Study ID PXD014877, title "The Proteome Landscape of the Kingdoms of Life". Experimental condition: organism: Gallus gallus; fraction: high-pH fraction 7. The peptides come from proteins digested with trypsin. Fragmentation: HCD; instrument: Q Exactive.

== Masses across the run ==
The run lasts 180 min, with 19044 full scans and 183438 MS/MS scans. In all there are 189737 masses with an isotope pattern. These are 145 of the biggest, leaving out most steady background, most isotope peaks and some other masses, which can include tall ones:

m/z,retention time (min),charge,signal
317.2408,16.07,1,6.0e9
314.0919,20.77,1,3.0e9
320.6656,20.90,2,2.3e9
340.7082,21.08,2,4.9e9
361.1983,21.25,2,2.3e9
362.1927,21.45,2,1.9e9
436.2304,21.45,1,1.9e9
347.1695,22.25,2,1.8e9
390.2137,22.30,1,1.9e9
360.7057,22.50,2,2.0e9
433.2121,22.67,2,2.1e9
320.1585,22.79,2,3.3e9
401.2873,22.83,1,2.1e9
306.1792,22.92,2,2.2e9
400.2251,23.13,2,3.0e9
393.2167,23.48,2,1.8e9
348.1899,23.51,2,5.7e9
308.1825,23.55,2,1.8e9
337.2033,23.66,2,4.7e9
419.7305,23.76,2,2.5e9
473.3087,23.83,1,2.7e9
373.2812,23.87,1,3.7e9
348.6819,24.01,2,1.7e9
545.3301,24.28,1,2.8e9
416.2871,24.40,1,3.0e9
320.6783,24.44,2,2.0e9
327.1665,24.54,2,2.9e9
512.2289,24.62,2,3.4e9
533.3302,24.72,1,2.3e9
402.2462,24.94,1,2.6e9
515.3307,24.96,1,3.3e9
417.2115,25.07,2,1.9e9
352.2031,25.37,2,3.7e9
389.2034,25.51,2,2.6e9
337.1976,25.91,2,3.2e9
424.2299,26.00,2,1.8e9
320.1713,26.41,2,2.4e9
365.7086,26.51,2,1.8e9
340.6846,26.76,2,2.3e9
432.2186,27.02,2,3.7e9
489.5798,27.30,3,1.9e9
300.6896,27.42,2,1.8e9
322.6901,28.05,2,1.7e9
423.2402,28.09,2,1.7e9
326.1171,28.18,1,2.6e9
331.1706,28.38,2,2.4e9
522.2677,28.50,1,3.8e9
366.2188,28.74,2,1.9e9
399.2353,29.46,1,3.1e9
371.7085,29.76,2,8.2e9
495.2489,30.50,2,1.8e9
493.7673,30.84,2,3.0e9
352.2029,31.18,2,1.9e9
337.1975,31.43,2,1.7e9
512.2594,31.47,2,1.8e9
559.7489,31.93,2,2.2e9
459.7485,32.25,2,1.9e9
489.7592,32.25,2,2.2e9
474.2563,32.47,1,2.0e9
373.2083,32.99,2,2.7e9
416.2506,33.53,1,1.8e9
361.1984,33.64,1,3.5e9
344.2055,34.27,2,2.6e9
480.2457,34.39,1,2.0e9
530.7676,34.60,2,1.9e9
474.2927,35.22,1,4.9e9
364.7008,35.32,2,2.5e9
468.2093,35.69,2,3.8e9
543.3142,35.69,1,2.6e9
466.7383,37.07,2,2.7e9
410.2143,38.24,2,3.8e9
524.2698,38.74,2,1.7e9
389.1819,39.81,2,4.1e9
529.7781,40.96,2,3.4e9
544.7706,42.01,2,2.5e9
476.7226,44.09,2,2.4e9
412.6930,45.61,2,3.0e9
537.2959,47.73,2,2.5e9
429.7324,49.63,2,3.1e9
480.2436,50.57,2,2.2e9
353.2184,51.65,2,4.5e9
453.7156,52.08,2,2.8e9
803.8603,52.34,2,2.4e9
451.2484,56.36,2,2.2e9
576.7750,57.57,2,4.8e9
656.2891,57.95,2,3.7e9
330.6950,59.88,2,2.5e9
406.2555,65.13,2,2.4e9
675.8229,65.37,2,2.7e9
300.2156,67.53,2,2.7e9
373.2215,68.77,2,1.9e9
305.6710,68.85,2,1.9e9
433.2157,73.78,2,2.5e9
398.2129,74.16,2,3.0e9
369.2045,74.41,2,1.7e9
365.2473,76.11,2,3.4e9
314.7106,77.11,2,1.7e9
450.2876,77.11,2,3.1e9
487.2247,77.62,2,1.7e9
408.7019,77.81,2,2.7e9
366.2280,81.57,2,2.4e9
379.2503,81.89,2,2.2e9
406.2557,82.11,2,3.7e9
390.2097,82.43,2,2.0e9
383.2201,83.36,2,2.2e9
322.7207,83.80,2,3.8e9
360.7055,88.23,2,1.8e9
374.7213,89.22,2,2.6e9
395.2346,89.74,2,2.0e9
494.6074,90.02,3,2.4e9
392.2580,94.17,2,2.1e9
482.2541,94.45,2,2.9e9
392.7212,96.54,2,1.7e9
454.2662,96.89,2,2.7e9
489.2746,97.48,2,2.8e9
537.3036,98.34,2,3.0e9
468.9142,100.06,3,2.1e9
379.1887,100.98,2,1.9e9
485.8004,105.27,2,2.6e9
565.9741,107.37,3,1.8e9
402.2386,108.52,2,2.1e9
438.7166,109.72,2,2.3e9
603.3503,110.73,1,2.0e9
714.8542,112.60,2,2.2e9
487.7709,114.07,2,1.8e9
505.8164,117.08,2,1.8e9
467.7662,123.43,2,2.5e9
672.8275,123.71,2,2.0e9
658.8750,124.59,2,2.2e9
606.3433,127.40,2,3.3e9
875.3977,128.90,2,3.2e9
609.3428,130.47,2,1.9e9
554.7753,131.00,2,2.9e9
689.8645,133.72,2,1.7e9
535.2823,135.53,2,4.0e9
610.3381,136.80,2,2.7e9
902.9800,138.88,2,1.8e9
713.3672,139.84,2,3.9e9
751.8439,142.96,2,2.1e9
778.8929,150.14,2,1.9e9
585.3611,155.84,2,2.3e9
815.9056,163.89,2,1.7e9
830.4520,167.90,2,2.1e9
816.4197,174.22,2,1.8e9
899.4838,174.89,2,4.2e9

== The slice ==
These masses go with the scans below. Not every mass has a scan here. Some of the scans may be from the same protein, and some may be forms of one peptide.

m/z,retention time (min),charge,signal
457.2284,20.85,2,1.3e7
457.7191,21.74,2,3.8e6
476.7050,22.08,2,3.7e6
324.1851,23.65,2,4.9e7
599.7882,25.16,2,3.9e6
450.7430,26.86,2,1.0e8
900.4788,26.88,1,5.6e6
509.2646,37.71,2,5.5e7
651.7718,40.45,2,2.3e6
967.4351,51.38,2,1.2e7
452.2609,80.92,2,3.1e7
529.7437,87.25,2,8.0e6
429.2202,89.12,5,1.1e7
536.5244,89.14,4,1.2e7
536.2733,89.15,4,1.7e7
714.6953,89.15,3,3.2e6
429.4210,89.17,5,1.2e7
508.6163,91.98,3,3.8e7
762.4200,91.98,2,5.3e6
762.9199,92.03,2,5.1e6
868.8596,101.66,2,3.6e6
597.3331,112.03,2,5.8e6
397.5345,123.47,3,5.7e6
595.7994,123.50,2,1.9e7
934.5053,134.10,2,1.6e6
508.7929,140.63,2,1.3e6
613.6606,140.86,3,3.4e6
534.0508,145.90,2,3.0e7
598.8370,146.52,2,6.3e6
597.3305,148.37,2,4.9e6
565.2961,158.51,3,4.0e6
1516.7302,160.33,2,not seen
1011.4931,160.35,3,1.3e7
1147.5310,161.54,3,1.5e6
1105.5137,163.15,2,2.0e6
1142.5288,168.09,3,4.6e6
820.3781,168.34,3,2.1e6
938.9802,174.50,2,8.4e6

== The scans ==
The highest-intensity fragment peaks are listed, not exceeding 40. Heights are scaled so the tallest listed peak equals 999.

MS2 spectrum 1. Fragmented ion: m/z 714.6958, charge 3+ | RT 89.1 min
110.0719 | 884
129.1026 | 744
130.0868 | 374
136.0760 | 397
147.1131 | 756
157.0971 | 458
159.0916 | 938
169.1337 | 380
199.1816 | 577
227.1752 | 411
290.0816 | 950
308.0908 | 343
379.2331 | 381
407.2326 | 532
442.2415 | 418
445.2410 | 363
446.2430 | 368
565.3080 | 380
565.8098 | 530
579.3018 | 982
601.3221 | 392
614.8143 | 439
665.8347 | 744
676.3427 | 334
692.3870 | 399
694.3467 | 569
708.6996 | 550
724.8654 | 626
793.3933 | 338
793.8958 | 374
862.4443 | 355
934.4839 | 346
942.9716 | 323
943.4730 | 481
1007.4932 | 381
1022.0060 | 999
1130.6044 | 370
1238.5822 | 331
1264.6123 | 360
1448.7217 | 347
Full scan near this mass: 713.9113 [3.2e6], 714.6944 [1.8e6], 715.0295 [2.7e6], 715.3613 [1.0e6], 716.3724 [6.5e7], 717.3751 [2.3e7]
Matched peaks: 1022.0060 -> y19++, 579.3018 -> y5, 159.0916 -> imm(W), 110.0719 -> imm(H), 147.1131 -> y1, 129.1026 -> a2, 724.8654 -> y13++, 694.3467 -> b7, 708.6996 -> precursor-H2O+++, 943.4730 -> y17++ 13C, 157.0971 -> b2, 442.2415 -> y4, 692.3870 -> y6, 1007.4932 -> y8, 130.0868 -> y1-NH3, 793.8958 -> y14++ 13C, 1264.6123 -> b13, 1448.7217 -> y13, 793.3933 -> y14++, 676.3427 -> y12++, 1238.5822 -> y11, 942.9716 -> y17++
Best hit: VGTGLEHPIGSSEWLHSAHK
Reliability: 0.99
Protein: Serine/threonine-protein kinase SMG1 (SMG1, E1BW33)

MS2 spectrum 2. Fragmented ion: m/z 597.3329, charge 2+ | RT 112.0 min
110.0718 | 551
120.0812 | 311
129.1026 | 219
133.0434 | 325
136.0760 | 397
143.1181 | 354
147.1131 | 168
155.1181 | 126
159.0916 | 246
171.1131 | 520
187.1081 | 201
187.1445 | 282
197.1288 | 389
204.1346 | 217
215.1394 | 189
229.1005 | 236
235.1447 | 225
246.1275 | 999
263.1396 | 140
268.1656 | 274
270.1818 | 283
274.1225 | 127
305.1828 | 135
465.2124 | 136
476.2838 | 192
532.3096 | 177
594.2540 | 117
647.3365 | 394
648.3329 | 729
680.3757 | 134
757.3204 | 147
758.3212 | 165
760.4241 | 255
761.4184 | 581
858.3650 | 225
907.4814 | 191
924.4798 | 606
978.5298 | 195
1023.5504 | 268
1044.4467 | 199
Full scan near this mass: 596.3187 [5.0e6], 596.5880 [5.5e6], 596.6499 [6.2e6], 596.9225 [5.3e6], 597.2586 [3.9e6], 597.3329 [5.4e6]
Matched peaks: 648.3329 -> y6, 924.4798 -> y8, 761.4184 -> y7, 171.1131 -> b2, 136.0760 -> imm(Y), 143.1181 -> a2, 270.1818 -> b3, 1023.5504 -> y9, 476.2838 -> y4
Best hit: AVVYLGDITSR
Reliability: 0.99
Protein: Chromodomain-helicase-DNA-binding protein 1 (CHD1, B6ZLK2)

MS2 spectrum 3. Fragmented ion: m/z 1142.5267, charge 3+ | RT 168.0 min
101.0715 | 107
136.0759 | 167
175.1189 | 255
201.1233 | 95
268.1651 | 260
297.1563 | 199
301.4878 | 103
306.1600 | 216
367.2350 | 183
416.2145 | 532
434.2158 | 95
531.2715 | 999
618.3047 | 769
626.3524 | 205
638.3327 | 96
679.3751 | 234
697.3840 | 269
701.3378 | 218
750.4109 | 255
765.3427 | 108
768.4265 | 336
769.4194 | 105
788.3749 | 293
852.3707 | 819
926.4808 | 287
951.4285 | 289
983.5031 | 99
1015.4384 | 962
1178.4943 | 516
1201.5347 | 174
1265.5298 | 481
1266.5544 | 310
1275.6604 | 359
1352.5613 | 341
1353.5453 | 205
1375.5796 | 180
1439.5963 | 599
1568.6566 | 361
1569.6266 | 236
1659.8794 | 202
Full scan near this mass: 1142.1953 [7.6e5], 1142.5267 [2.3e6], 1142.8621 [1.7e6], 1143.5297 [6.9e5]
Matched peaks: 531.2715 -> y5, 1015.4384 -> y9, 852.3707 -> y8, 618.3047 -> y6, 1439.5963 -> y13, 416.2145 -> b4, 1178.4943 -> y10, 1265.5298 -> y11, 1352.5613 -> y12, 768.4265 -> b8, 788.3749 -> y8-CH4SO, 697.3840 -> b7, 750.4109 -> b8-H2O, 175.1189 -> y1, 679.3751 -> b7-H2O, 701.3378 -> y7-CH4SO, 306.1600 -> y2, 626.3524 -> b6, 297.1563 -> b3-H2O, 1201.5347 -> y11-CH4SO, 136.0759 -> imm(Y), 765.3427 -> y7, 101.0715 -> imm(Q), 434.2158 -> y4, 201.1233 -> internal SL
Best hit: VSQTPIAAGTGPNFSLSDLESSSYYSM[Oxidation]SPGAMR at M+1
Reliability: 0.90
Also possible: VSQTPIAAGTGPN[Deamidated]FSLSDLESSSYYSM[Oxidation]SPGAMR (0.05)
Deamidation and a 13C precursor both add about 1 Da.
Protein: Nuclear factor 1 A-type (NFIA, P17923)

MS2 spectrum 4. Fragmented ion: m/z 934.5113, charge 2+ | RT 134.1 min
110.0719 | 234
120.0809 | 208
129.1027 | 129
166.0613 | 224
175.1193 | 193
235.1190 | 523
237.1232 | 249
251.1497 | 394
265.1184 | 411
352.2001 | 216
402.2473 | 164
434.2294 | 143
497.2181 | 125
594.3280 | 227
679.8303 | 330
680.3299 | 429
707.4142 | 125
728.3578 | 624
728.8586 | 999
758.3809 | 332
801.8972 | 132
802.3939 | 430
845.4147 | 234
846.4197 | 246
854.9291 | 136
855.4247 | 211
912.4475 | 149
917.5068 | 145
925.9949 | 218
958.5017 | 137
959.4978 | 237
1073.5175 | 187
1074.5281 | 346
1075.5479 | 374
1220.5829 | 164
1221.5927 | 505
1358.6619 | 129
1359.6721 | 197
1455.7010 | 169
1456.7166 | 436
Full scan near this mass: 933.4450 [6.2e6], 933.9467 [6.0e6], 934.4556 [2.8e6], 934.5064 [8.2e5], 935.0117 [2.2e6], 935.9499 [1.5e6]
Matched peaks: 251.1497 -> b2, 1075.5479 -> y10, 110.0719 -> imm(H), 925.9949 -> precursor-NH3++, 352.2001 -> b3, 129.1027 -> y1-H2O
Best hit: LHTLSQIEASIATVQEK
Reliability: 0.60
Protein: Serine/threonine-protein kinase SMG1 (SMG1, E1BW33), if the peptide is right

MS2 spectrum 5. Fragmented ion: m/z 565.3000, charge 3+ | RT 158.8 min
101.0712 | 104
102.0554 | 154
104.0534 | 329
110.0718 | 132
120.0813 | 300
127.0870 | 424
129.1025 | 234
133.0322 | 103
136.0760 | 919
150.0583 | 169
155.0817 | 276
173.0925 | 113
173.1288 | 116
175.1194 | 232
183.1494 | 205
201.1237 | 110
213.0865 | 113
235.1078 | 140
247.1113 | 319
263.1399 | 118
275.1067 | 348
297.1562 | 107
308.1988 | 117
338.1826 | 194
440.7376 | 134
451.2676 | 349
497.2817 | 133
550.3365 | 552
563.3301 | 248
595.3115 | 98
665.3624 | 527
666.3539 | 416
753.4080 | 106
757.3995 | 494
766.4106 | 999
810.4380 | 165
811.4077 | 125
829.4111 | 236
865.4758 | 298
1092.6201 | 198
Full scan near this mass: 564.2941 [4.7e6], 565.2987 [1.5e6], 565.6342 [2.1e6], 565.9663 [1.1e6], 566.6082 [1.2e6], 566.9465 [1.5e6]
Matched peaks: 766.4106 -> y6, 136.0760 -> imm(Y), 550.3365 -> y4, 665.3624 -> y5, 127.0870 -> a2, 666.3539 -> b7, 451.2676 -> y3, 865.4758 -> y7, 155.0817 -> b2, 829.4111 -> b8, 175.1194 -> y1, 338.1826 -> y2, 102.0554 -> imm(E), 235.1078 -> internal AY, 811.4077 -> b8-H2O, 263.1399 -> internal YV, 308.1988 -> internal PPI, 173.1288 -> internal VT-CO, 201.1237 -> internal VT, 595.3115 -> b6
Best hit: GPPITEAYVTDVLYR
Reliability: 0.99
Protein: Serine/threonine-protein kinase SMG1 (SMG1, E1BW33)

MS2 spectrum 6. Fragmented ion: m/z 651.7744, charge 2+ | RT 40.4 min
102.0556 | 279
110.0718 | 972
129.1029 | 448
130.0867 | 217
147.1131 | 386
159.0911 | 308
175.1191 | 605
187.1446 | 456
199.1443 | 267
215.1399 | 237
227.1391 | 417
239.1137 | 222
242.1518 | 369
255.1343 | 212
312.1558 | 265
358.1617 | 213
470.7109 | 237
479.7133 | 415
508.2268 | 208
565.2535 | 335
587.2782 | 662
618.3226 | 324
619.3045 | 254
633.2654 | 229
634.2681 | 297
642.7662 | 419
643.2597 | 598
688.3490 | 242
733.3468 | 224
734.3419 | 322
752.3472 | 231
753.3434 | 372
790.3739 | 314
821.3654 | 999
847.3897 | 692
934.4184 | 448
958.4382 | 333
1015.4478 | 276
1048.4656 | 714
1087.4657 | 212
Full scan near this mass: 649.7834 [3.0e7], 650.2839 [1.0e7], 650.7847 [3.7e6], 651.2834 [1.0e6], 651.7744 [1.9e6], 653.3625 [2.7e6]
Matched peaks: 821.3654 -> y7, 110.0718 -> imm(H), 175.1191 -> y1, 643.2597 -> precursor-NH3++, 642.7662 -> precursor-H2O++, 479.7133 -> y8++, 565.2535 -> y10++, 958.4382 -> y8, 734.3419 -> y6, 102.0556 -> imm(E), 1015.4478 -> y9, 619.3045 -> y5, 470.7109 -> y8-H2O++, 508.2268 -> y9++
Best hit: [Acetyl]-MNGHSDEESVR
Reliability: 0.99
Protein: Chromodomain-helicase-DNA-binding protein 1 (CHD1, B6ZLK2)

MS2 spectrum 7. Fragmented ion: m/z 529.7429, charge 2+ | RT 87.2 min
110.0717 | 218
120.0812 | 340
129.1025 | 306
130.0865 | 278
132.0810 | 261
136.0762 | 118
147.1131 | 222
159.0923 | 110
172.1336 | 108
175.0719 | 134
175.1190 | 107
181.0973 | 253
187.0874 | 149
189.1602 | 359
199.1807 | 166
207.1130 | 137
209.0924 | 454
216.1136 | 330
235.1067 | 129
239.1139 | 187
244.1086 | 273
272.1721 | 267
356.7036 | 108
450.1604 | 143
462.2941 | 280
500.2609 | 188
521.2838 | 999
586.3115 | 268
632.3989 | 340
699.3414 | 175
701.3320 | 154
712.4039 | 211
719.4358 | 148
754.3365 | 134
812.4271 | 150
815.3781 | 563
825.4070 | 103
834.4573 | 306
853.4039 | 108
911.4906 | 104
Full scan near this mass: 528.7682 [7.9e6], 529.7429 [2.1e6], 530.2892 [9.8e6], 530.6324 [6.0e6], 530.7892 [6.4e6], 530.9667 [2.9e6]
Matched peaks: 815.3781 -> y6, 216.1136 -> a2, 244.1086 -> b2, 586.3115 -> y4, 272.1721 -> y2, 701.3320 -> y5, 159.0923 -> imm(W), 175.1190 -> y1
Best hit: GWNDWQPR
Reliability: 0.90
Protein: Serine/threonine-protein kinase SMG1 (SMG1, E1BW33)

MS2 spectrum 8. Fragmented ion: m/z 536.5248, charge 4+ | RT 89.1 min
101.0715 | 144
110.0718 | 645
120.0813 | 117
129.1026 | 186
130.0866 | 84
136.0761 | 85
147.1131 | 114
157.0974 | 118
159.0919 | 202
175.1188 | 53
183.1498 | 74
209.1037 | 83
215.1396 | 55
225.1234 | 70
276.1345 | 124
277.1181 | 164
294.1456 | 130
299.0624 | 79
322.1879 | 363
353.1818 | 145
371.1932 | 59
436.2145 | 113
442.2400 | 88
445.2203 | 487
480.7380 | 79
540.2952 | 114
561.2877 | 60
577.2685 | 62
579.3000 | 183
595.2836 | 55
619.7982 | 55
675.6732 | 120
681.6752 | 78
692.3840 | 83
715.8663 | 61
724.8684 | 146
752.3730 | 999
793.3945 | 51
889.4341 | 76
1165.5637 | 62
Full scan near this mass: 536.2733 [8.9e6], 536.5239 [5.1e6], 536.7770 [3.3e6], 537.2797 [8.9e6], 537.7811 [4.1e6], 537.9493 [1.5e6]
Matched peaks: 110.0718 -> imm(H), 159.0919 -> imm(W), 129.1026 -> a2, 579.3000 -> y5, 724.8684 -> y13++, 157.0974 -> b2, 147.1131 -> y1, 442.2400 -> y4, 130.0866 -> y1-NH3, 692.3840 -> y6, 681.6752 -> y19+++, 715.8663 -> y13-H2O++, 561.2877 -> y5-H2O, 619.7982 -> y11++, 793.3945 -> y14++
Best hit: VGTGLEHPIGSSEWLHSAHK at M+1
Reliability: 0.90
Protein: Serine/threonine-protein kinase SMG1 (SMG1, E1BW33)

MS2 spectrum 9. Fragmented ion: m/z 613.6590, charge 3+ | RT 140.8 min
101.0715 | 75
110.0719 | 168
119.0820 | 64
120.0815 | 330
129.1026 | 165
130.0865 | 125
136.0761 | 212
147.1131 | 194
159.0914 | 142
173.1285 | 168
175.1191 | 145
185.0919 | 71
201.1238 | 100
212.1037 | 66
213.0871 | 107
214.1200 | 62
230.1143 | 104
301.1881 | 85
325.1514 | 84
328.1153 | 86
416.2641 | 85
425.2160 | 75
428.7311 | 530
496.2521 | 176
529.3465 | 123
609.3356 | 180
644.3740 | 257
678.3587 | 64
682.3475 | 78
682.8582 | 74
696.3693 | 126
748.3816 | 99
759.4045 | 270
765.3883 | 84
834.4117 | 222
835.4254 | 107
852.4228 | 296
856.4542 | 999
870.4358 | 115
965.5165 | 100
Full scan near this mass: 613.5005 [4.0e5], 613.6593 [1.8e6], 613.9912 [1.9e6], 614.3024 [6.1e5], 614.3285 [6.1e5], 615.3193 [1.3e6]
Matched peaks: 856.4542 -> y7, 428.7311 -> y7++, 852.4228 -> b9-H2O, 759.4045 -> y6, 644.3740 -> y5, 609.3356 -> b6, 496.2521 -> b5, 173.1285 -> internal SL-CO, 110.0719 -> imm(H), 175.1191 -> y1, 696.3693 -> b7, 529.3465 -> y4, 870.4358 -> b9, 213.0871 -> internal PD, 965.5165 -> b10-H2O, 201.1238 -> internal SL, 328.1153 -> internal PDD, 416.2641 -> y3, 765.3883 -> b8-H2O, 101.0715 -> imm(Q), 425.2160 -> b4, 185.0919 -> internal PD-CO, 678.3587 -> b7-H2O
Best hit: SSLHALSSSLPDDLLQR
Reliability: 0.99
Protein: Serine/threonine-protein kinase SMG1 (SMG1, E1BW33)

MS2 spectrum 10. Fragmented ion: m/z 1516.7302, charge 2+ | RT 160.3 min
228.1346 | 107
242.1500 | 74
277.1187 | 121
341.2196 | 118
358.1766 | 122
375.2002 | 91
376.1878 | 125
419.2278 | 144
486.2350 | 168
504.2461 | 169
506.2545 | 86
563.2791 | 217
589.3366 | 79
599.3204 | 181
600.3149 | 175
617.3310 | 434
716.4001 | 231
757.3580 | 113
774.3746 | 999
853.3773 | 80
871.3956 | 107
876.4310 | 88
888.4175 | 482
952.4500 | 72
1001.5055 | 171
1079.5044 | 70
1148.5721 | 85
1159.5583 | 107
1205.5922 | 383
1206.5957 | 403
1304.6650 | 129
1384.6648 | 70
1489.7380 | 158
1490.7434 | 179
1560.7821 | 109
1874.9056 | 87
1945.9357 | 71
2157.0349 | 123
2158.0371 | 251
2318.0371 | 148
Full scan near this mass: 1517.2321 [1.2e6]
Matched peaks: 774.3746 -> y8, 888.4175 -> y9, 617.3310 -> b5, 1206.5957 -> y12 13C, 1205.5922 -> y12, 2158.0371 -> y22 13C, 716.4001 -> b6, 563.2791 -> y6, 599.3204 -> b5-H2O, 1490.7434 -> y15 13C, 1001.5055 -> y10, 504.2461 -> b4, 486.2350 -> b4-H2O, 1489.7380 -> y15, 419.2278 -> y4, 1304.6650 -> y13, 376.1878 -> b3, 2157.0349 -> y22, 358.1766 -> b3-H2O, 277.1187 -> b2, 341.2196 -> internal VQL, 1560.7821 -> y16, 1159.5583 -> b10, 228.1346 -> internal VQ, 871.3956 -> y9-NH3, 876.4310 -> b7, 506.2545 -> y5, 1148.5721 -> y11, 589.3366 -> a5, 242.1500 -> internal QL
Best hit: EFVQLVC[Carbamidomethyl]PDAGQQAGQVGFLNPNGSSQGK
Reliability: 0.99
Protein: Nuclear factor 1 A-type (NFIA, P17923)

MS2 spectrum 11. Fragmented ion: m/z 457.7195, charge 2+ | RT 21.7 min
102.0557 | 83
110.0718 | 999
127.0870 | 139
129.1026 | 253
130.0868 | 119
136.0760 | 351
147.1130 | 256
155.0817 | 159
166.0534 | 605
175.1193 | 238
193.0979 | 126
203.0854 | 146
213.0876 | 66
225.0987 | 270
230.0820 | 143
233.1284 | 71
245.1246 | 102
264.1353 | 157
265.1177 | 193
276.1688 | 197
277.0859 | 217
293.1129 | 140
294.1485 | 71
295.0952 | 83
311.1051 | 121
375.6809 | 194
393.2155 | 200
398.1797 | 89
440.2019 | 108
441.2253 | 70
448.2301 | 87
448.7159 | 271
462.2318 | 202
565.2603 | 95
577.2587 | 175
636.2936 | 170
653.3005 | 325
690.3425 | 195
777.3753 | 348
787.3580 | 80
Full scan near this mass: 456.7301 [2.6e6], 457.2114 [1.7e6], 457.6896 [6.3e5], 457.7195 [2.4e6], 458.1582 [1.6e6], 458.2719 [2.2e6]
Matched peaks: 110.0718 -> imm(H), 777.3753 -> y7, 448.7159 -> precursor-H2O++, 225.0987 -> b2, 175.1193 -> y1, 462.2318 -> y4, 276.1688 -> y2, 690.3425 -> y6, 577.2587 -> y5, 102.0557 -> imm(E)
Best hit: HSLN[Deamidated]GETR
Reliability: 0.99
Protein: Serine/threonine-protein kinase SMG1 (SMG1, E1BW33)

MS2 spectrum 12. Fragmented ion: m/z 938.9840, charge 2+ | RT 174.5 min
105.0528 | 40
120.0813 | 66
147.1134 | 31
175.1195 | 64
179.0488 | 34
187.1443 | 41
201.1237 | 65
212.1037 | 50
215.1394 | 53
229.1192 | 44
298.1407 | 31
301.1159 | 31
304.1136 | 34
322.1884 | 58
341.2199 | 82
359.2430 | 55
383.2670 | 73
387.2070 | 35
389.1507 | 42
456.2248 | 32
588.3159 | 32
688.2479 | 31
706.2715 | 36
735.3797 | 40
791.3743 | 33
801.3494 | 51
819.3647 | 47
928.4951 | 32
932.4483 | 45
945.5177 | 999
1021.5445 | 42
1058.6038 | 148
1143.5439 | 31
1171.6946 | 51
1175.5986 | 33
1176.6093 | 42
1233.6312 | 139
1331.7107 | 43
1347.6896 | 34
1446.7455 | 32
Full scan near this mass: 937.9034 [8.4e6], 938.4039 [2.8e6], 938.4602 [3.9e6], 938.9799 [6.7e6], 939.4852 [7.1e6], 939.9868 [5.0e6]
Matched peaks: 945.5177 -> y8, 1058.6038 -> y9, 120.0813 -> imm(F), 175.1195 -> y1, 359.2430 -> y3, 215.1394 -> b2, 801.3494 -> b7-H2O, 1171.6946 -> y10, 819.3647 -> b7, 932.4483 -> b8, 1331.7107 -> y11, 389.1507 -> internal DC[Carbamidomethyl]L, 187.1443 -> a2, 735.3797 -> y6, 706.2715 -> b6, 387.2070 -> internal C[Carbamidomethyl]LI, 588.3159 -> y5, 1446.7455 -> y12, 928.4951 -> y8-NH3, 301.1159 -> internal NDA
Best hit: LTSEDC[Carbamidomethyl]LIPLFNDALR
Reliability: 0.90
Protein: Serine/threonine-protein kinase SMG1 (SMG1, E1BW33)

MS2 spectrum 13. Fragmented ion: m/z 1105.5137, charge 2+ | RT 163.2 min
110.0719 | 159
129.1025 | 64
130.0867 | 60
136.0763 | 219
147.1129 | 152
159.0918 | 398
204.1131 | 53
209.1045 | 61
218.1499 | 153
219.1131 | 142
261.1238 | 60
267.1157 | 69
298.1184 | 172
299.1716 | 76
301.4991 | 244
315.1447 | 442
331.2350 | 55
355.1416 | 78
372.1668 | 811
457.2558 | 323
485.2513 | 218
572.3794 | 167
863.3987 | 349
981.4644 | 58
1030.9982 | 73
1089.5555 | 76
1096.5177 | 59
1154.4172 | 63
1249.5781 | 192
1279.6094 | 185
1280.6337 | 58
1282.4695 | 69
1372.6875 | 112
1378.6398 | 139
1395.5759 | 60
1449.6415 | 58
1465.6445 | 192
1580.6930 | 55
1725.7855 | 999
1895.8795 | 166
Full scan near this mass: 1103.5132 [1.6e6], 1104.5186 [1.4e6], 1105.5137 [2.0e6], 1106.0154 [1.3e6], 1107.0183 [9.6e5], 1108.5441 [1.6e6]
Matched peaks: 1725.7855 -> y15, 372.1668 -> b3, 315.1447 -> b2, 159.0918 -> imm(W), 863.3987 -> y15++, 457.2558 -> a4, 136.0763 -> imm(Y), 485.2513 -> b4, 1249.5781 -> y11, 1465.6445 -> y13, 298.1184 -> b2-NH3, 572.3794 -> y6, 1895.8795 -> y17, 218.1499 -> y2, 147.1129 -> y1, 1378.6398 -> y12, 355.1416 -> b3-NH3, 1089.5555 -> y10, 299.1716 -> internal QGL, 129.1025 -> y1-H2O, 130.0867 -> y1-NH3, 261.1238 -> internal PY, 1096.5177 -> precursor-H2O++, 331.2350 -> y3
Best hit: WQGLPYSEC[Carbamidomethyl]SWEDGALIAK
Reliability: 0.99
Protein: Chromodomain-helicase-DNA-binding protein 1 (CHD1, B6ZLK2)

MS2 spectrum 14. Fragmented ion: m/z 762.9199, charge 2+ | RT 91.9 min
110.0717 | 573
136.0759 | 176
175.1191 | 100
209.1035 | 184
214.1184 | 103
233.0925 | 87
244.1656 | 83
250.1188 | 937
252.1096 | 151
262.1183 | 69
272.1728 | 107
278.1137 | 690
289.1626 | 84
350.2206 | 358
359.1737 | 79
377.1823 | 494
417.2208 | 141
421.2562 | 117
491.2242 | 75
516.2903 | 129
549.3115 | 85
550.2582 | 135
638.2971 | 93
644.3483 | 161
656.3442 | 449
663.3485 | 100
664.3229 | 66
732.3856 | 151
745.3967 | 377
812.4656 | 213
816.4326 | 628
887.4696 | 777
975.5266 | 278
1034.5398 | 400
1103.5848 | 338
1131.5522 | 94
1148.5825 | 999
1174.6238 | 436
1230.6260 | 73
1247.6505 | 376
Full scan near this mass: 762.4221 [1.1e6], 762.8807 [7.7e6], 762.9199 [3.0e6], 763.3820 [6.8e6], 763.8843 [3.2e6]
Matched peaks: 110.0717 -> imm(H), 656.3442 -> y11++, 1174.6238 -> y10, 350.2206 -> b3, 1103.5848 -> y9, 975.5266 -> y8, 812.4656 -> y7, 136.0759 -> imm(Y), 421.2562 -> b4, 272.1728 -> y2, 175.1191 -> y1, 549.3115 -> b5
Best hit: VLHAQYGELIQPR at M+1
Reliability: 0.99
Protein: Serine/threonine-protein kinase SMG1 (SMG1, E1BW33)

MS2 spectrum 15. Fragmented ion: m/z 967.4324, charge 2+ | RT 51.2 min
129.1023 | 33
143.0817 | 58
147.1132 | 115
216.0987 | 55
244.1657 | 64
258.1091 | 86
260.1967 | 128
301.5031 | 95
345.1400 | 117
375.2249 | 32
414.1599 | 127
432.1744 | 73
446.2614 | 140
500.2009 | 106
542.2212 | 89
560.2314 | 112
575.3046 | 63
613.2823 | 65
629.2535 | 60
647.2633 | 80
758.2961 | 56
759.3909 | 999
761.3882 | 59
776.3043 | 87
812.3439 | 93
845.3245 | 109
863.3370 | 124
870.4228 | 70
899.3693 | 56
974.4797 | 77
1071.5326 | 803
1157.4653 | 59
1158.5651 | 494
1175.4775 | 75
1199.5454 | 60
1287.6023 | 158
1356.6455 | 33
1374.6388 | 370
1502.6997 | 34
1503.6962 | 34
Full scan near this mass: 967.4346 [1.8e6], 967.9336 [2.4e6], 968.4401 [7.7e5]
Matched peaks: 759.3909 -> y7, 1071.5326 -> y10, 1158.5651 -> y11, 1374.6388 -> y13, 1287.6023 -> y12, 446.2614 -> y4, 260.1967 -> y2, 414.1599 -> b5-H2O, 863.3370 -> b9, 345.1400 -> b4, 147.1132 -> y1, 560.2314 -> b6, 845.3245 -> b9-H2O, 500.2009 -> internal PSEAD, 542.2212 -> b6-H2O, 776.3043 -> b8, 258.1091 -> b3, 647.2633 -> b7, 974.4797 -> y9, 1175.4775 -> b12, 432.1744 -> b5, 870.4228 -> y8-NH3, 613.2823 -> internal PSEADI, 575.3046 -> y5, 629.2535 -> b7-H2O, 1157.4653 -> b12-H2O, 143.0817 -> b2, 758.2961 -> b8-H2O, 216.0987 -> internal SQ, 1503.6962 -> y14 13C, 1502.6997 -> y14, 129.1023 -> y1-H2O, 375.2249 -> y3
Best hit: AADSSQSESPSQPSEADIK
Reliability: 0.99
Protein: Nuclear factor 1 A-type (NFIA, P17923)

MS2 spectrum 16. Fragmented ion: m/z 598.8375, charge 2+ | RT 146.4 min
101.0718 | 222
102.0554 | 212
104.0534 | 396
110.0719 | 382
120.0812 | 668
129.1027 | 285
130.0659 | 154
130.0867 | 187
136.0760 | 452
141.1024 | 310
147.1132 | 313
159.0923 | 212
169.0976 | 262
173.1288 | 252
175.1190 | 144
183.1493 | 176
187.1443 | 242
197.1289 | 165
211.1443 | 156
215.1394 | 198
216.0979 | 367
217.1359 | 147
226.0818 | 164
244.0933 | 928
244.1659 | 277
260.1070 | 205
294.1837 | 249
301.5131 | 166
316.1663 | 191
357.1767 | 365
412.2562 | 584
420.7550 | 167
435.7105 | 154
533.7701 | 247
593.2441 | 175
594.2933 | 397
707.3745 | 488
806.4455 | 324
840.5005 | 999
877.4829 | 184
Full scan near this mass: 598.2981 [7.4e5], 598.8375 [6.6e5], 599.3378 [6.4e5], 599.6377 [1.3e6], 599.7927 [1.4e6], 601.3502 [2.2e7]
Matched peaks: 840.5005 -> y8, 244.0933 -> b2, 120.0812 -> imm(F), 412.2562 -> y4, 216.0979 -> a2, 357.1767 -> b3, 147.1132 -> y1, 141.1024 -> internal PA-CO, 129.1027 -> y1-H2O, 244.1659 -> y2, 169.0976 -> internal PA, 102.0554 -> imm(E), 316.1663 -> internal PFA, 130.0867 -> y1-NH3, 183.1493 -> internal LP-CO, 420.7550 -> y8++, 226.0818 -> b2-H2O, 211.1443 -> internal LP
Best hit: NELPFALPAPK
Reliability: 0.99
Protein: Maternal embryonic leucine zipper kinase (MELK, A0A8V0X1Q7)

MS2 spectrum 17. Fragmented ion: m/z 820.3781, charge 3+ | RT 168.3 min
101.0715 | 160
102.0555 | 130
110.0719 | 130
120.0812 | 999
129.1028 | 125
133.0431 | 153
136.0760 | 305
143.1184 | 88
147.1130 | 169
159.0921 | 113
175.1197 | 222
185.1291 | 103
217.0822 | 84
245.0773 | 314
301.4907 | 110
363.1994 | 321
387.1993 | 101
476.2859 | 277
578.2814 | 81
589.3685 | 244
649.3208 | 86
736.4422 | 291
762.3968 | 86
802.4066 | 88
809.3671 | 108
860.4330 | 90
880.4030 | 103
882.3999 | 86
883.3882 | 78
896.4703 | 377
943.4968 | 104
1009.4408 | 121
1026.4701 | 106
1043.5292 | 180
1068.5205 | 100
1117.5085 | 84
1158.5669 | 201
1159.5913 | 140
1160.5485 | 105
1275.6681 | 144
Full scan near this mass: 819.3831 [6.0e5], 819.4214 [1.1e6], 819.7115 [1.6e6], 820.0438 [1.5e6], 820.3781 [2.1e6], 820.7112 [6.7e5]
Matched peaks: 120.0812 -> imm(F), 896.4703 -> y7, 363.1994 -> y3, 245.0773 -> internal ED, 736.4422 -> y6, 476.2859 -> y4, 589.3685 -> y5, 175.1197 -> y1, 1158.5669 -> y9, 1043.5292 -> y8, 101.0715 -> a1, 133.0431 -> imm(C(cam)), 102.0555 -> imm(E), 110.0719 -> imm(H), 1009.4408 -> b9-NH3, 809.3671 -> b7-NH3, 1026.4701 -> b9, 185.1291 -> internal AL, 880.4030 -> b8-NH3, 217.0822 -> internal SE
Best hit: QALDHFNAEGSEDFC[Carbamidomethyl]FLLSTR at M+2
Reliability: 0.90
Protein: Chromodomain-helicase-DNA-binding protein 1 (CHD1, B6ZLK2)

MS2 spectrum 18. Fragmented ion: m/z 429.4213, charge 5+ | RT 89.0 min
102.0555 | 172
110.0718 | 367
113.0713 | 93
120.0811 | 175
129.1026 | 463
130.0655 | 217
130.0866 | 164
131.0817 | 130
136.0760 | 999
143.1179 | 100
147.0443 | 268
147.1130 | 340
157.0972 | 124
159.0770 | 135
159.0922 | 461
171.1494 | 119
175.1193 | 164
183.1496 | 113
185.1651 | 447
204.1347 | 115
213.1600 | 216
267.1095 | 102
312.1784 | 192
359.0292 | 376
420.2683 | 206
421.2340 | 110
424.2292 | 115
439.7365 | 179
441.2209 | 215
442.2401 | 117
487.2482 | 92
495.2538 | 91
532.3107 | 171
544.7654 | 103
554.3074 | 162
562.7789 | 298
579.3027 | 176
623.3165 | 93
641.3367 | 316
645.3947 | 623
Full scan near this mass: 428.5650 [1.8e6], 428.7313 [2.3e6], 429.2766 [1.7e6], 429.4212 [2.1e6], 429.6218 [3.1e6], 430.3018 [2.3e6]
Matched peaks: 129.1026 -> a2, 159.0922 -> imm(W), 110.0718 -> imm(H), 147.1130 -> y1, 439.7365 -> y7++, 579.3027 -> y5, 102.0555 -> imm(E), 130.0866 -> y1-NH3, 157.0972 -> b2, 442.2401 -> y4, 424.2292 -> y4-H2O, 495.2538 -> y8-H2O++
Best hit: VGTGLEHPIGSSEWLHSAHK at M+1
Reliability: 0.90
Protein: Serine/threonine-protein kinase SMG1 (SMG1, E1BW33)

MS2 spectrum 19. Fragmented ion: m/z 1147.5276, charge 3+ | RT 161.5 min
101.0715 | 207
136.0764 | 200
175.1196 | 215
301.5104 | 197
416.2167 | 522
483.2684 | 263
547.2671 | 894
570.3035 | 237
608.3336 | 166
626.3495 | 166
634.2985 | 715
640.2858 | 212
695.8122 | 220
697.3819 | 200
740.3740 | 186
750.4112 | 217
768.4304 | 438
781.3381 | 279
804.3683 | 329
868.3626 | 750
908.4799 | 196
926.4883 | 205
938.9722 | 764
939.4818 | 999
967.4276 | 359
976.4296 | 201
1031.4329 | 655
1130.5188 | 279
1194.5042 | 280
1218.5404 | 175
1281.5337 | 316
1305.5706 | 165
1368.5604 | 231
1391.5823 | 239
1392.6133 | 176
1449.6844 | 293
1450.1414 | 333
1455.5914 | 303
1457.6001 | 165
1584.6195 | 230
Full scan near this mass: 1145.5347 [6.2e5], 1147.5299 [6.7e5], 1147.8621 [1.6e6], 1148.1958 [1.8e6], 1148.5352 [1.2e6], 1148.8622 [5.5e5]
Matched peaks: 547.2671 -> y5, 868.3626 -> y8, 634.2985 -> y6, 1031.4329 -> y9, 416.2167 -> b4, 768.4304 -> b8, 967.4276 -> y9-CH4SO, 804.3683 -> y8-CH4SO, 1281.5337 -> y11, 1455.5914 -> y13, 1194.5042 -> y10, 781.3381 -> y7, 483.2684 -> y5-CH4SO, 570.3035 -> y6-CH4SO, 1368.5604 -> y12, 1584.6195 -> y14, 750.4112 -> b8-H2O, 175.1196 -> y1, 101.0715 -> imm(Q), 926.4883 -> b10, 136.0764 -> imm(Y), 697.3819 -> b7, 908.4799 -> b10-H2O, 608.3336 -> b6-H2O, 626.3495 -> b6
Best hit: VSQTPIAAGTGPNFSLSDLESSSYYSM[Oxidation]SPGAM[Oxidation]R
Reliability: 0.98
Protein: Nuclear factor 1 A-type (NFIA, P17923)

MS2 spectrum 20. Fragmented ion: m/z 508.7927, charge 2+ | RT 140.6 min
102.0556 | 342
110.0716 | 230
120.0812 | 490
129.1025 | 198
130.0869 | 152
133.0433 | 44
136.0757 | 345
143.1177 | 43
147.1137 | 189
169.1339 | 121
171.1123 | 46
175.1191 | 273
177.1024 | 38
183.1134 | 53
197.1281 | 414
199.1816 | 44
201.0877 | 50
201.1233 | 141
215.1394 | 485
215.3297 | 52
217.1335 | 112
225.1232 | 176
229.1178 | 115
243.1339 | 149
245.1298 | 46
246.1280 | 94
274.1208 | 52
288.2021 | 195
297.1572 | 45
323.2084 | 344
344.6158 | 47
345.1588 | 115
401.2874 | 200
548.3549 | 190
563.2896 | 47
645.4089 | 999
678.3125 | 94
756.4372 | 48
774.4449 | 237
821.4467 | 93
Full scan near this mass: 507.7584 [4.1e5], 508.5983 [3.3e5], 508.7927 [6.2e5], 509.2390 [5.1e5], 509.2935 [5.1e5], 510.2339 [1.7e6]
Matched peaks: 645.4089 -> y5, 120.0812 -> imm(F), 215.1394 -> a2, 323.2084 -> y5++, 102.0556 -> a1, 175.1191 -> y1, 774.4449 -> y6, 401.2874 -> y3, 288.2021 -> y2, 548.3549 -> y4, 225.1232 -> b2-H2O, 243.1339 -> b2, 217.1335 -> internal PF-CO, 756.4372 -> y6-H2O, 245.1298 -> internal PF
Best hit: ELEPFLLR
Reliability: 0.95
Protein: Chromodomain-helicase-DNA-binding protein 1 (CHD1, B6ZLK2)

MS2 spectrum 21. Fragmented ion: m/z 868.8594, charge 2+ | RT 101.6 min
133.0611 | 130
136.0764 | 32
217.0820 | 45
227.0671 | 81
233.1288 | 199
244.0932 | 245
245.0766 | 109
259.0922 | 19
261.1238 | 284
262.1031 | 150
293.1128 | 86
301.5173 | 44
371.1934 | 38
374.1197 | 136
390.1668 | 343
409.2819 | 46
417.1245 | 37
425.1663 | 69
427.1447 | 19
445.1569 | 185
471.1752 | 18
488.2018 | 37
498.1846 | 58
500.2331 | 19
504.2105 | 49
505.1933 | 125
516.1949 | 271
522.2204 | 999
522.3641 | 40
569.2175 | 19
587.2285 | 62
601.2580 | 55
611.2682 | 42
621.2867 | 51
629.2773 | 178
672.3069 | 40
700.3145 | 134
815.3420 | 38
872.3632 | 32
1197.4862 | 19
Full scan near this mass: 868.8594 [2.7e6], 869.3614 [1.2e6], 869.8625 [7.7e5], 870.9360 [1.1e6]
Matched peaks: 522.2204 -> y4, 390.1668 -> internal PYE, 261.1238 -> internal PY, 516.1949 -> b5, 244.0932 -> y2-H2O, 233.1288 -> internal PY-CO, 445.1569 -> b4, 629.2773 -> b6, 262.1031 -> y2, 374.1197 -> b3, 700.3145 -> b7, 133.0611 -> y1, 505.1933 -> y4-NH3, 245.0766 -> b2, 293.1128 -> internal YE, 227.0671 -> b2-H2O, 425.1663 -> y3, 498.1846 -> b5-H2O, 621.2867 -> y5, 504.2105 -> y4-H2O, 217.0820 -> a2, 611.2682 -> b6-H2O, 371.1934 -> internal ALAD, 815.3420 -> b8, 417.1245 -> internal DGED, 488.2018 -> a5, 872.3632 -> b9, 136.0764 -> imm(Y), 427.1447 -> b4-H2O, 259.0922 -> internal EE, 1197.4862 -> b12-H2O
Best hit: DEEAALADGEDVPYEN
Reliability: 0.99
Protein: Serine/threonine-protein kinase SMG1 (SMG1, E1BW33)

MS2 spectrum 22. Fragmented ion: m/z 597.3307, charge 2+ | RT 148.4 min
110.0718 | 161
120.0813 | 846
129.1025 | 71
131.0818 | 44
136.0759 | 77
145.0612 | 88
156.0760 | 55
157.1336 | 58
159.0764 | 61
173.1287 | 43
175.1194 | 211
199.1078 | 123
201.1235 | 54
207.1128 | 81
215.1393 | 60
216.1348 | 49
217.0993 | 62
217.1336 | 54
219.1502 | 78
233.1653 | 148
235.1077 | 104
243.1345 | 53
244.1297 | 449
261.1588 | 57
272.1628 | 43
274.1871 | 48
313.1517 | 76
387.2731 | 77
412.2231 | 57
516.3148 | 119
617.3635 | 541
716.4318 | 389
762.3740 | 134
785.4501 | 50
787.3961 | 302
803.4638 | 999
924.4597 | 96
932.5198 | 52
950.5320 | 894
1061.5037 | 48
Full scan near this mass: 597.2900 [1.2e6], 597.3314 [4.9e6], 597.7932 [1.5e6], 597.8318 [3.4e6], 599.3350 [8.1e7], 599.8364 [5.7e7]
Matched peaks: 803.4638 -> y7, 950.5320 -> y8, 120.0813 -> imm(F), 617.3635 -> y5, 244.1297 -> b3, 716.4318 -> y6, 175.1194 -> y1, 516.3148 -> y4, 235.1077 -> internal FS, 145.0612 -> b2, 207.1128 -> internal FS-CO, 387.2731 -> y3, 217.0993 -> internal FS-H2O, 215.1393 -> internal EL-CO, 201.1235 -> internal VT, 243.1345 -> internal EL, 932.5198 -> y8-H2O, 785.4501 -> y7-H2O, 216.1348 -> a3, 274.1871 -> y2, 173.1287 -> internal VT-CO
Best hit: SGVFSVTELVR
Reliability: 0.99
Protein: Nuclear factor 1 A-type (NFIA, P17923)

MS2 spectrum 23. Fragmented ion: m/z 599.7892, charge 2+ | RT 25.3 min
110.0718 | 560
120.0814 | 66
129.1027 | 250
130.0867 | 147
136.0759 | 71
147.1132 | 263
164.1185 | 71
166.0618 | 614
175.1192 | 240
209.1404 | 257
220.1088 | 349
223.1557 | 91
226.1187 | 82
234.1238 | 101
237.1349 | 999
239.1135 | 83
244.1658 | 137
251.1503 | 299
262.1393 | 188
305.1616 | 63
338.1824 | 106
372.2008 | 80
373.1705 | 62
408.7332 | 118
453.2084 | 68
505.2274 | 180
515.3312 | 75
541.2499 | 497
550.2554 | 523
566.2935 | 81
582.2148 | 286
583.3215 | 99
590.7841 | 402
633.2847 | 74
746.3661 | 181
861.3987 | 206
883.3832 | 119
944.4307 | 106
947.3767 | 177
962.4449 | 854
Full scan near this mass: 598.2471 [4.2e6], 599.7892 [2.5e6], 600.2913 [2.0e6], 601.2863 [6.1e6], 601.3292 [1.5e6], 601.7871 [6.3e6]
Matched peaks: 237.1349 -> b2, 962.4449 -> y8, 110.0718 -> imm(H), 550.2554 -> y9++, 541.2499 -> y9-H2O++, 590.7841 -> precursor-H2O++, 147.1132 -> y1, 209.1404 -> a2, 129.1027 -> y1-H2O, 861.3987 -> y7, 262.1393 -> y2, 746.3661 -> y6, 505.2274 -> y4, 130.0867 -> y1-NH3, 338.1824 -> b3, 944.4307 -> y8-H2O, 239.1135 -> internal HT, 566.2935 -> b5, 633.2847 -> y5, 453.2084 -> b4, 373.1705 -> y3-H2O
Best hit: VHTDIQNEDK
Reliability: 0.99
Protein: Serine/threonine-protein kinase SMG1 (SMG1, E1BW33)

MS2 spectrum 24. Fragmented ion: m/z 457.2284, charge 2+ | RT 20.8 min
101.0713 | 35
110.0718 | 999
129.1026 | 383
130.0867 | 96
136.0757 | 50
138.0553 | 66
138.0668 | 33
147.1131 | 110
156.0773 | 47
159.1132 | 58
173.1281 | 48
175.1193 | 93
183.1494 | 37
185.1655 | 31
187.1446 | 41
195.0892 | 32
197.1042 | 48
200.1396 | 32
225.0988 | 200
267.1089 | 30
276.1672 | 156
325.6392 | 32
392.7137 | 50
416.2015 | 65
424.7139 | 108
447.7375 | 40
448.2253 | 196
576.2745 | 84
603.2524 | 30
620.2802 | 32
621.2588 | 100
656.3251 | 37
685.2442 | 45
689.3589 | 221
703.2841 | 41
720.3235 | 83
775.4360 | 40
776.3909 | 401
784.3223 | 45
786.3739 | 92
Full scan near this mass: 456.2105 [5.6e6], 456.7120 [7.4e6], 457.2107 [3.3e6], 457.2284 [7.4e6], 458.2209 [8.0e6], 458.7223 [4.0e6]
Relative to scan 11, the neutral mass is about 0.98 Da lighter. The peaks in common include that scan's b2, y1 and y2. Moved by the same mass: that scan's y5 to 576.2745, y6 to 689.3589, y7 to 776.3909.
Matched peaks: 110.0718 -> imm(H), 776.3909 -> y7, 689.3589 -> y6, 225.0988 -> b2, 448.2253 -> precursor-H2O++, 276.1672 -> y2, 621.2588 -> b6-NH3, 175.1193 -> y1, 576.2745 -> y5, 197.1042 -> a2, 620.2802 -> b6-H2O
Best hit: HSLNGETR
Reliability: 0.99
Protein: Serine/threonine-protein kinase SMG1 (SMG1, E1BW33)

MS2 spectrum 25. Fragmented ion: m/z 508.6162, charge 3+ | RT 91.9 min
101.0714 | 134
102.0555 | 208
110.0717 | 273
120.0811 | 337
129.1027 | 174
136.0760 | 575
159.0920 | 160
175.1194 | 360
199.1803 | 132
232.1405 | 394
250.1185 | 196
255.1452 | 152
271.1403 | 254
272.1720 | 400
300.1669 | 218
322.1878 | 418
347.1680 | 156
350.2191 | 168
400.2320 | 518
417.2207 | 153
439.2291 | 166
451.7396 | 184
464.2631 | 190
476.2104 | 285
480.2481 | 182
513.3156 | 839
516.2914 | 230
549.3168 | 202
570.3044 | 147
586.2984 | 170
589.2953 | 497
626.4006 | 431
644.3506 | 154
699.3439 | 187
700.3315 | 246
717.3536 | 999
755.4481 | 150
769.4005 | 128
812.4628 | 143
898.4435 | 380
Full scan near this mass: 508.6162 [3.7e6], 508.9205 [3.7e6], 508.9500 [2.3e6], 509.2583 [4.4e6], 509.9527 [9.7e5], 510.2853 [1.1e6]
Matched peaks: 513.3156 -> y4, 136.0760 -> imm(Y), 400.2320 -> y3, 626.4006 -> y5, 322.1878 -> internal LHA, 272.1720 -> y2, 898.4435 -> b8, 175.1194 -> y1, 110.0717 -> imm(H), 102.0555 -> imm(E), 549.3168 -> b5, 350.2191 -> b3, 255.1452 -> y2-NH3, 755.4481 -> y6, 812.4628 -> y7, 101.0714 -> imm(Q), 769.4005 -> b7
Best hit: VLHAQYGELIQPR
Reliability: 0.99
Protein: Serine/threonine-protein kinase SMG1 (SMG1, E1BW33)

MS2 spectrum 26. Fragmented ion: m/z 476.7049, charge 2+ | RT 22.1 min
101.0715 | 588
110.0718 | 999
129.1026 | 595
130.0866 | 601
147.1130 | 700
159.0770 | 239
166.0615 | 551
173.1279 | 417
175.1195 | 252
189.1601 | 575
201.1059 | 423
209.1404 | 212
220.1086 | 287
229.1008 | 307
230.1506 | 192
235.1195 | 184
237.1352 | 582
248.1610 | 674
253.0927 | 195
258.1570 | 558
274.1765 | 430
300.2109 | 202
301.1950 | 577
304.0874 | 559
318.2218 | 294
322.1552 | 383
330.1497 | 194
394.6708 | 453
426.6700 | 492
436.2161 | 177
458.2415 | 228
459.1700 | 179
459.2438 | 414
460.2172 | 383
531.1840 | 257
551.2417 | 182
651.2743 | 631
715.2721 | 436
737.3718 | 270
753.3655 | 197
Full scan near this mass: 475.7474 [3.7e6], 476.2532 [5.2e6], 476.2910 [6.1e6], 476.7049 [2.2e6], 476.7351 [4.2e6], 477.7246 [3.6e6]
Matched peaks: none made
Best hit: no reliable match

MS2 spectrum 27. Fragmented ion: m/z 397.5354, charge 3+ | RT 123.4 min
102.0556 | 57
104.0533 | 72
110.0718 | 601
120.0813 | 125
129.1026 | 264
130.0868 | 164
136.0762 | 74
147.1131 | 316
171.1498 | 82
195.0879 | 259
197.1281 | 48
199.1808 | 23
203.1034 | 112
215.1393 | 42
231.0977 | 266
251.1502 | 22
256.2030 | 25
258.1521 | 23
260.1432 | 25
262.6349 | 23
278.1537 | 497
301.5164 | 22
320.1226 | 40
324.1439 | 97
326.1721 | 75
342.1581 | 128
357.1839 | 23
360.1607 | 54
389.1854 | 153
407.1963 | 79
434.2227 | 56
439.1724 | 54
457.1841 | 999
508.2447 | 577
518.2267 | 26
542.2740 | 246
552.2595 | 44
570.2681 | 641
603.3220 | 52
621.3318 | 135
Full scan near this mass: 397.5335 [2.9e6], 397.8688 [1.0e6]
Matched peaks: 457.1841 -> b4, 570.2681 -> b5, 110.0718 -> imm(H), 508.2447 -> y4, 278.1537 -> y2, 147.1131 -> y1, 231.0977 -> internal TE, 129.1026 -> y1-H2O, 195.0879 -> b2, 542.2740 -> a5, 130.0868 -> y1-NH3, 389.1854 -> y3-H2O, 621.3318 -> y5, 342.1581 -> b3, 120.0813 -> imm(F), 203.1034 -> internal TE-CO, 324.1439 -> b3-H2O, 407.1963 -> y3, 104.0533 -> imm(M), 102.0556 -> imm(E), 439.1724 -> b4-H2O, 603.3220 -> y5-H2O, 197.1281 -> internal LT-H2O, 552.2595 -> b5-H2O, 215.1393 -> internal LT, 320.1226 -> internal GFD, 260.1432 -> y2-H2O
Best hit: HGFDLLTEMK
Reliability: 0.99
Protein: Serine/threonine-protein kinase SMG1 (SMG1, E1BW33)

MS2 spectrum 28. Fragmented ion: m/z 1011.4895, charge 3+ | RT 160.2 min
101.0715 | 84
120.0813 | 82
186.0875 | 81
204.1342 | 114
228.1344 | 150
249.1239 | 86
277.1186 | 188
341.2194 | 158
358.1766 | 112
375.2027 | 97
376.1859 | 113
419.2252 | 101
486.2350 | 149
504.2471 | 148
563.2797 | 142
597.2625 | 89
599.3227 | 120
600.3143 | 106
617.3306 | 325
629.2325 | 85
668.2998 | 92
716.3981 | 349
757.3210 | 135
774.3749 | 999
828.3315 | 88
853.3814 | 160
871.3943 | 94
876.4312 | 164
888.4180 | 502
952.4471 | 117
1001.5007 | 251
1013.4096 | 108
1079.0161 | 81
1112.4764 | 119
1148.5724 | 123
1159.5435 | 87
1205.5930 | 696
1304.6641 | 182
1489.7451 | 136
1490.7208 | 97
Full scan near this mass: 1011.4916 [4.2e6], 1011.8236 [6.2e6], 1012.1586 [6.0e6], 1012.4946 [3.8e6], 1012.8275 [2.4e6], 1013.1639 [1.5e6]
The same neutral mass as scan 10, at another charge and at about the same time. Shared peaks include that scan's y6, y8, y9, y10, y11, y12, y13 and y15.
Matched peaks: 774.3749 -> y8, 1205.5930 -> y12, 888.4180 -> y9, 716.3981 -> b6, 617.3306 -> b5, 1001.5007 -> y10, 277.1186 -> b2, 1304.6641 -> y13, 876.4312 -> b7, 341.2194 -> internal VQL, 228.1344 -> internal VQ, 486.2350 -> b4-H2O, 504.2471 -> b4, 563.2797 -> y6, 1489.7451 -> y15, 1148.5724 -> y11, 599.3227 -> b5-H2O, 204.1342 -> y2, 376.1859 -> b3, 358.1766 -> b3-H2O, 419.2252 -> y4, 375.2027 -> internal FVQ, 871.3943 -> y9-NH3, 597.2625 -> internal PDAGQQ, 1159.5435 -> b10, 249.1239 -> a2, 101.0715 -> imm(Q), 120.0813 -> imm(F), 1079.0161 -> y22++, 186.0875 -> internal GQ
Best hit: EFVQLVC[Carbamidomethyl]PDAGQQAGQVGFLNPNGSSQGK
Reliability: 0.99
Protein: Nuclear factor 1 A-type (NFIA, P17923)

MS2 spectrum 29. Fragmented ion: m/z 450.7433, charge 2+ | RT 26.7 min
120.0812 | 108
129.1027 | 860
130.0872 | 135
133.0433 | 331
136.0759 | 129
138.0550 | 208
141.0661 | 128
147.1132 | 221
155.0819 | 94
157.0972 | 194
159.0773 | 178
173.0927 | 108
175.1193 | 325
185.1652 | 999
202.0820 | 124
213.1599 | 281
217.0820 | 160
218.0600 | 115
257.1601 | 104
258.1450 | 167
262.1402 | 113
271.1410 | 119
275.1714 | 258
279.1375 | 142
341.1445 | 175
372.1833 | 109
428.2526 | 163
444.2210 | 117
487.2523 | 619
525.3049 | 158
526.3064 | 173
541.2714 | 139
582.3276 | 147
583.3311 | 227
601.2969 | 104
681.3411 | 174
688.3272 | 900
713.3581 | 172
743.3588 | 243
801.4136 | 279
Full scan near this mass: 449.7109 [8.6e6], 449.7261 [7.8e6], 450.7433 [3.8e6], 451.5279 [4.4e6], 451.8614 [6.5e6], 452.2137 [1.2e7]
Matched peaks: 185.1652 -> a2, 688.3272 -> y6, 129.1027 -> y1-H2O, 487.2523 -> y4, 213.1599 -> b2, 801.4136 -> y7, 275.1714 -> y2, 147.1132 -> y1, 341.1445 -> internal PDQ, 258.1450 -> y2-NH3, 130.0872 -> y1-NH3, 202.0820 -> internal SN, 372.1833 -> y3-H2O, 601.2969 -> y5, 257.1601 -> y2-H2O
Best hit: VLSNPDQK
Reliability: 0.99
Protein: Nuclear factor 1 A-type (NFIA, P17923) (or a close relative)

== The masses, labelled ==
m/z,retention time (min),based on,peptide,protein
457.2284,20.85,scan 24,HSLNGETR,SMG1
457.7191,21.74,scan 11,HSLN[Deamidated]GETR,SMG1
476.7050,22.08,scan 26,no label,-
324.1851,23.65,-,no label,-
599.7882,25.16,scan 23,VHTDIQNEDK,SMG1
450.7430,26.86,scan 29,VLSNPDQK,NFIA (or a close relative)
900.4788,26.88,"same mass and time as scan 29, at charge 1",VLSNPDQK,NFIA (or a close relative)
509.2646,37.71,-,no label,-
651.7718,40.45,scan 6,[Acetyl]-MNGHSDEESVR,CHD1
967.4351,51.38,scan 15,AADSSQSESPSQPSEADIK,NFIA
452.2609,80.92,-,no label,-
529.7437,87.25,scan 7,GWNDWQPR,SMG1
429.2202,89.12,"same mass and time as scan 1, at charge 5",VGTGLEHPIGSSEWLHSAHK,SMG1
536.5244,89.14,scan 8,VGTGLEHPIGSSEWLHSAHK at M+1,SMG1
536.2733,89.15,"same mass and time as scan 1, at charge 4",VGTGLEHPIGSSEWLHSAHK,SMG1
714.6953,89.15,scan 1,VGTGLEHPIGSSEWLHSAHK,SMG1
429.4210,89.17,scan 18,VGTGLEHPIGSSEWLHSAHK at M+1,SMG1
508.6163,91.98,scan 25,VLHAQYGELIQPR,SMG1
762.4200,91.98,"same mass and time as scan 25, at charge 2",VLHAQYGELIQPR,SMG1
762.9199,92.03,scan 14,VLHAQYGELIQPR at M+1,SMG1
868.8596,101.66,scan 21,DEEAALADGEDVPYEN,SMG1
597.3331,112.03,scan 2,AVVYLGDITSR,CHD1
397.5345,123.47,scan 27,HGFDLLTEMK,SMG1
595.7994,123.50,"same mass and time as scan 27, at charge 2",HGFDLLTEMK,SMG1
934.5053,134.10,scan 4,LHTLSQIEASIATVQEK (uncertain),"SMG1, if the peptide is right"
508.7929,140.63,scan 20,ELEPFLLR,CHD1
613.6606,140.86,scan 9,SSLHALSSSLPDDLLQR,SMG1
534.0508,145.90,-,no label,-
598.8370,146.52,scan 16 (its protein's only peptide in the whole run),NELPFALPAPK,MELK (rests on one peptide)
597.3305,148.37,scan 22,SGVFSVTELVR,NFIA
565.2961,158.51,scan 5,GPPITEAYVTDVLYR,SMG1
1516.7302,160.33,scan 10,EFVQLVC[Carbamidomethyl]PDAGQQAGQVGFLNPNGSSQGK,NFIA
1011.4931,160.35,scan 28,EFVQLVC[Carbamidomethyl]PDAGQQAGQVGFLNPNGSSQGK,NFIA
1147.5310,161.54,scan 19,VSQTPIAAGTGPNFSLSDLESSSYYSM[Oxidation]SPGAM[Oxidation]R,NFIA
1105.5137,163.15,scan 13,WQGLPYSEC[Carbamidomethyl]SWEDGALIAK,CHD1
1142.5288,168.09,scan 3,VSQTPIAAGTGPNFSLSDLESSSYYSM[Oxidation]SPGAMR at M+1,NFIA
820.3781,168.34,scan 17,QALDHFNAEGSEDFC[Carbamidomethyl]FLLSTR at M+2,CHD1
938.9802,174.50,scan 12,LTSEDC[Carbamidomethyl]LIPLFNDALR,SMG1

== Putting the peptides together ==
- Scans 1, 5, 7, 8, 9, 11, 12, 14, 18, 21, 23, 24, 25 and 27: 10 peptides of Serine/threonine-protein kinase SMG1 (SMG1, E1BW33). These scans cover residues 23-30, 75-84, 420-434, 780-796, 1049-1058, 1162-1169, 1369-1384, 2933-2945, 3359-3378 and 3436-3451 of its 3662 residues. Scan 4 may belong here too.
- Scans 2, 6, 13, 17 and 20: 5 peptides of Chromodomain-helicase-DNA-binding protein 1 (CHD1, B6ZLK2). These scans cover residues 1-11, 409-427, 554-564, 685-692 and 841-861 of its 1719 residues.
- Scans 3, 10, 15, 19, 22, 28 and 29: 5 peptides of Nuclear factor 1 A-type (NFIA, P17923). These scans cover residues 104-111, 185-203, 220-263 and 411-439 of its 522 residues. 1 of the peptides could also come from a close relative.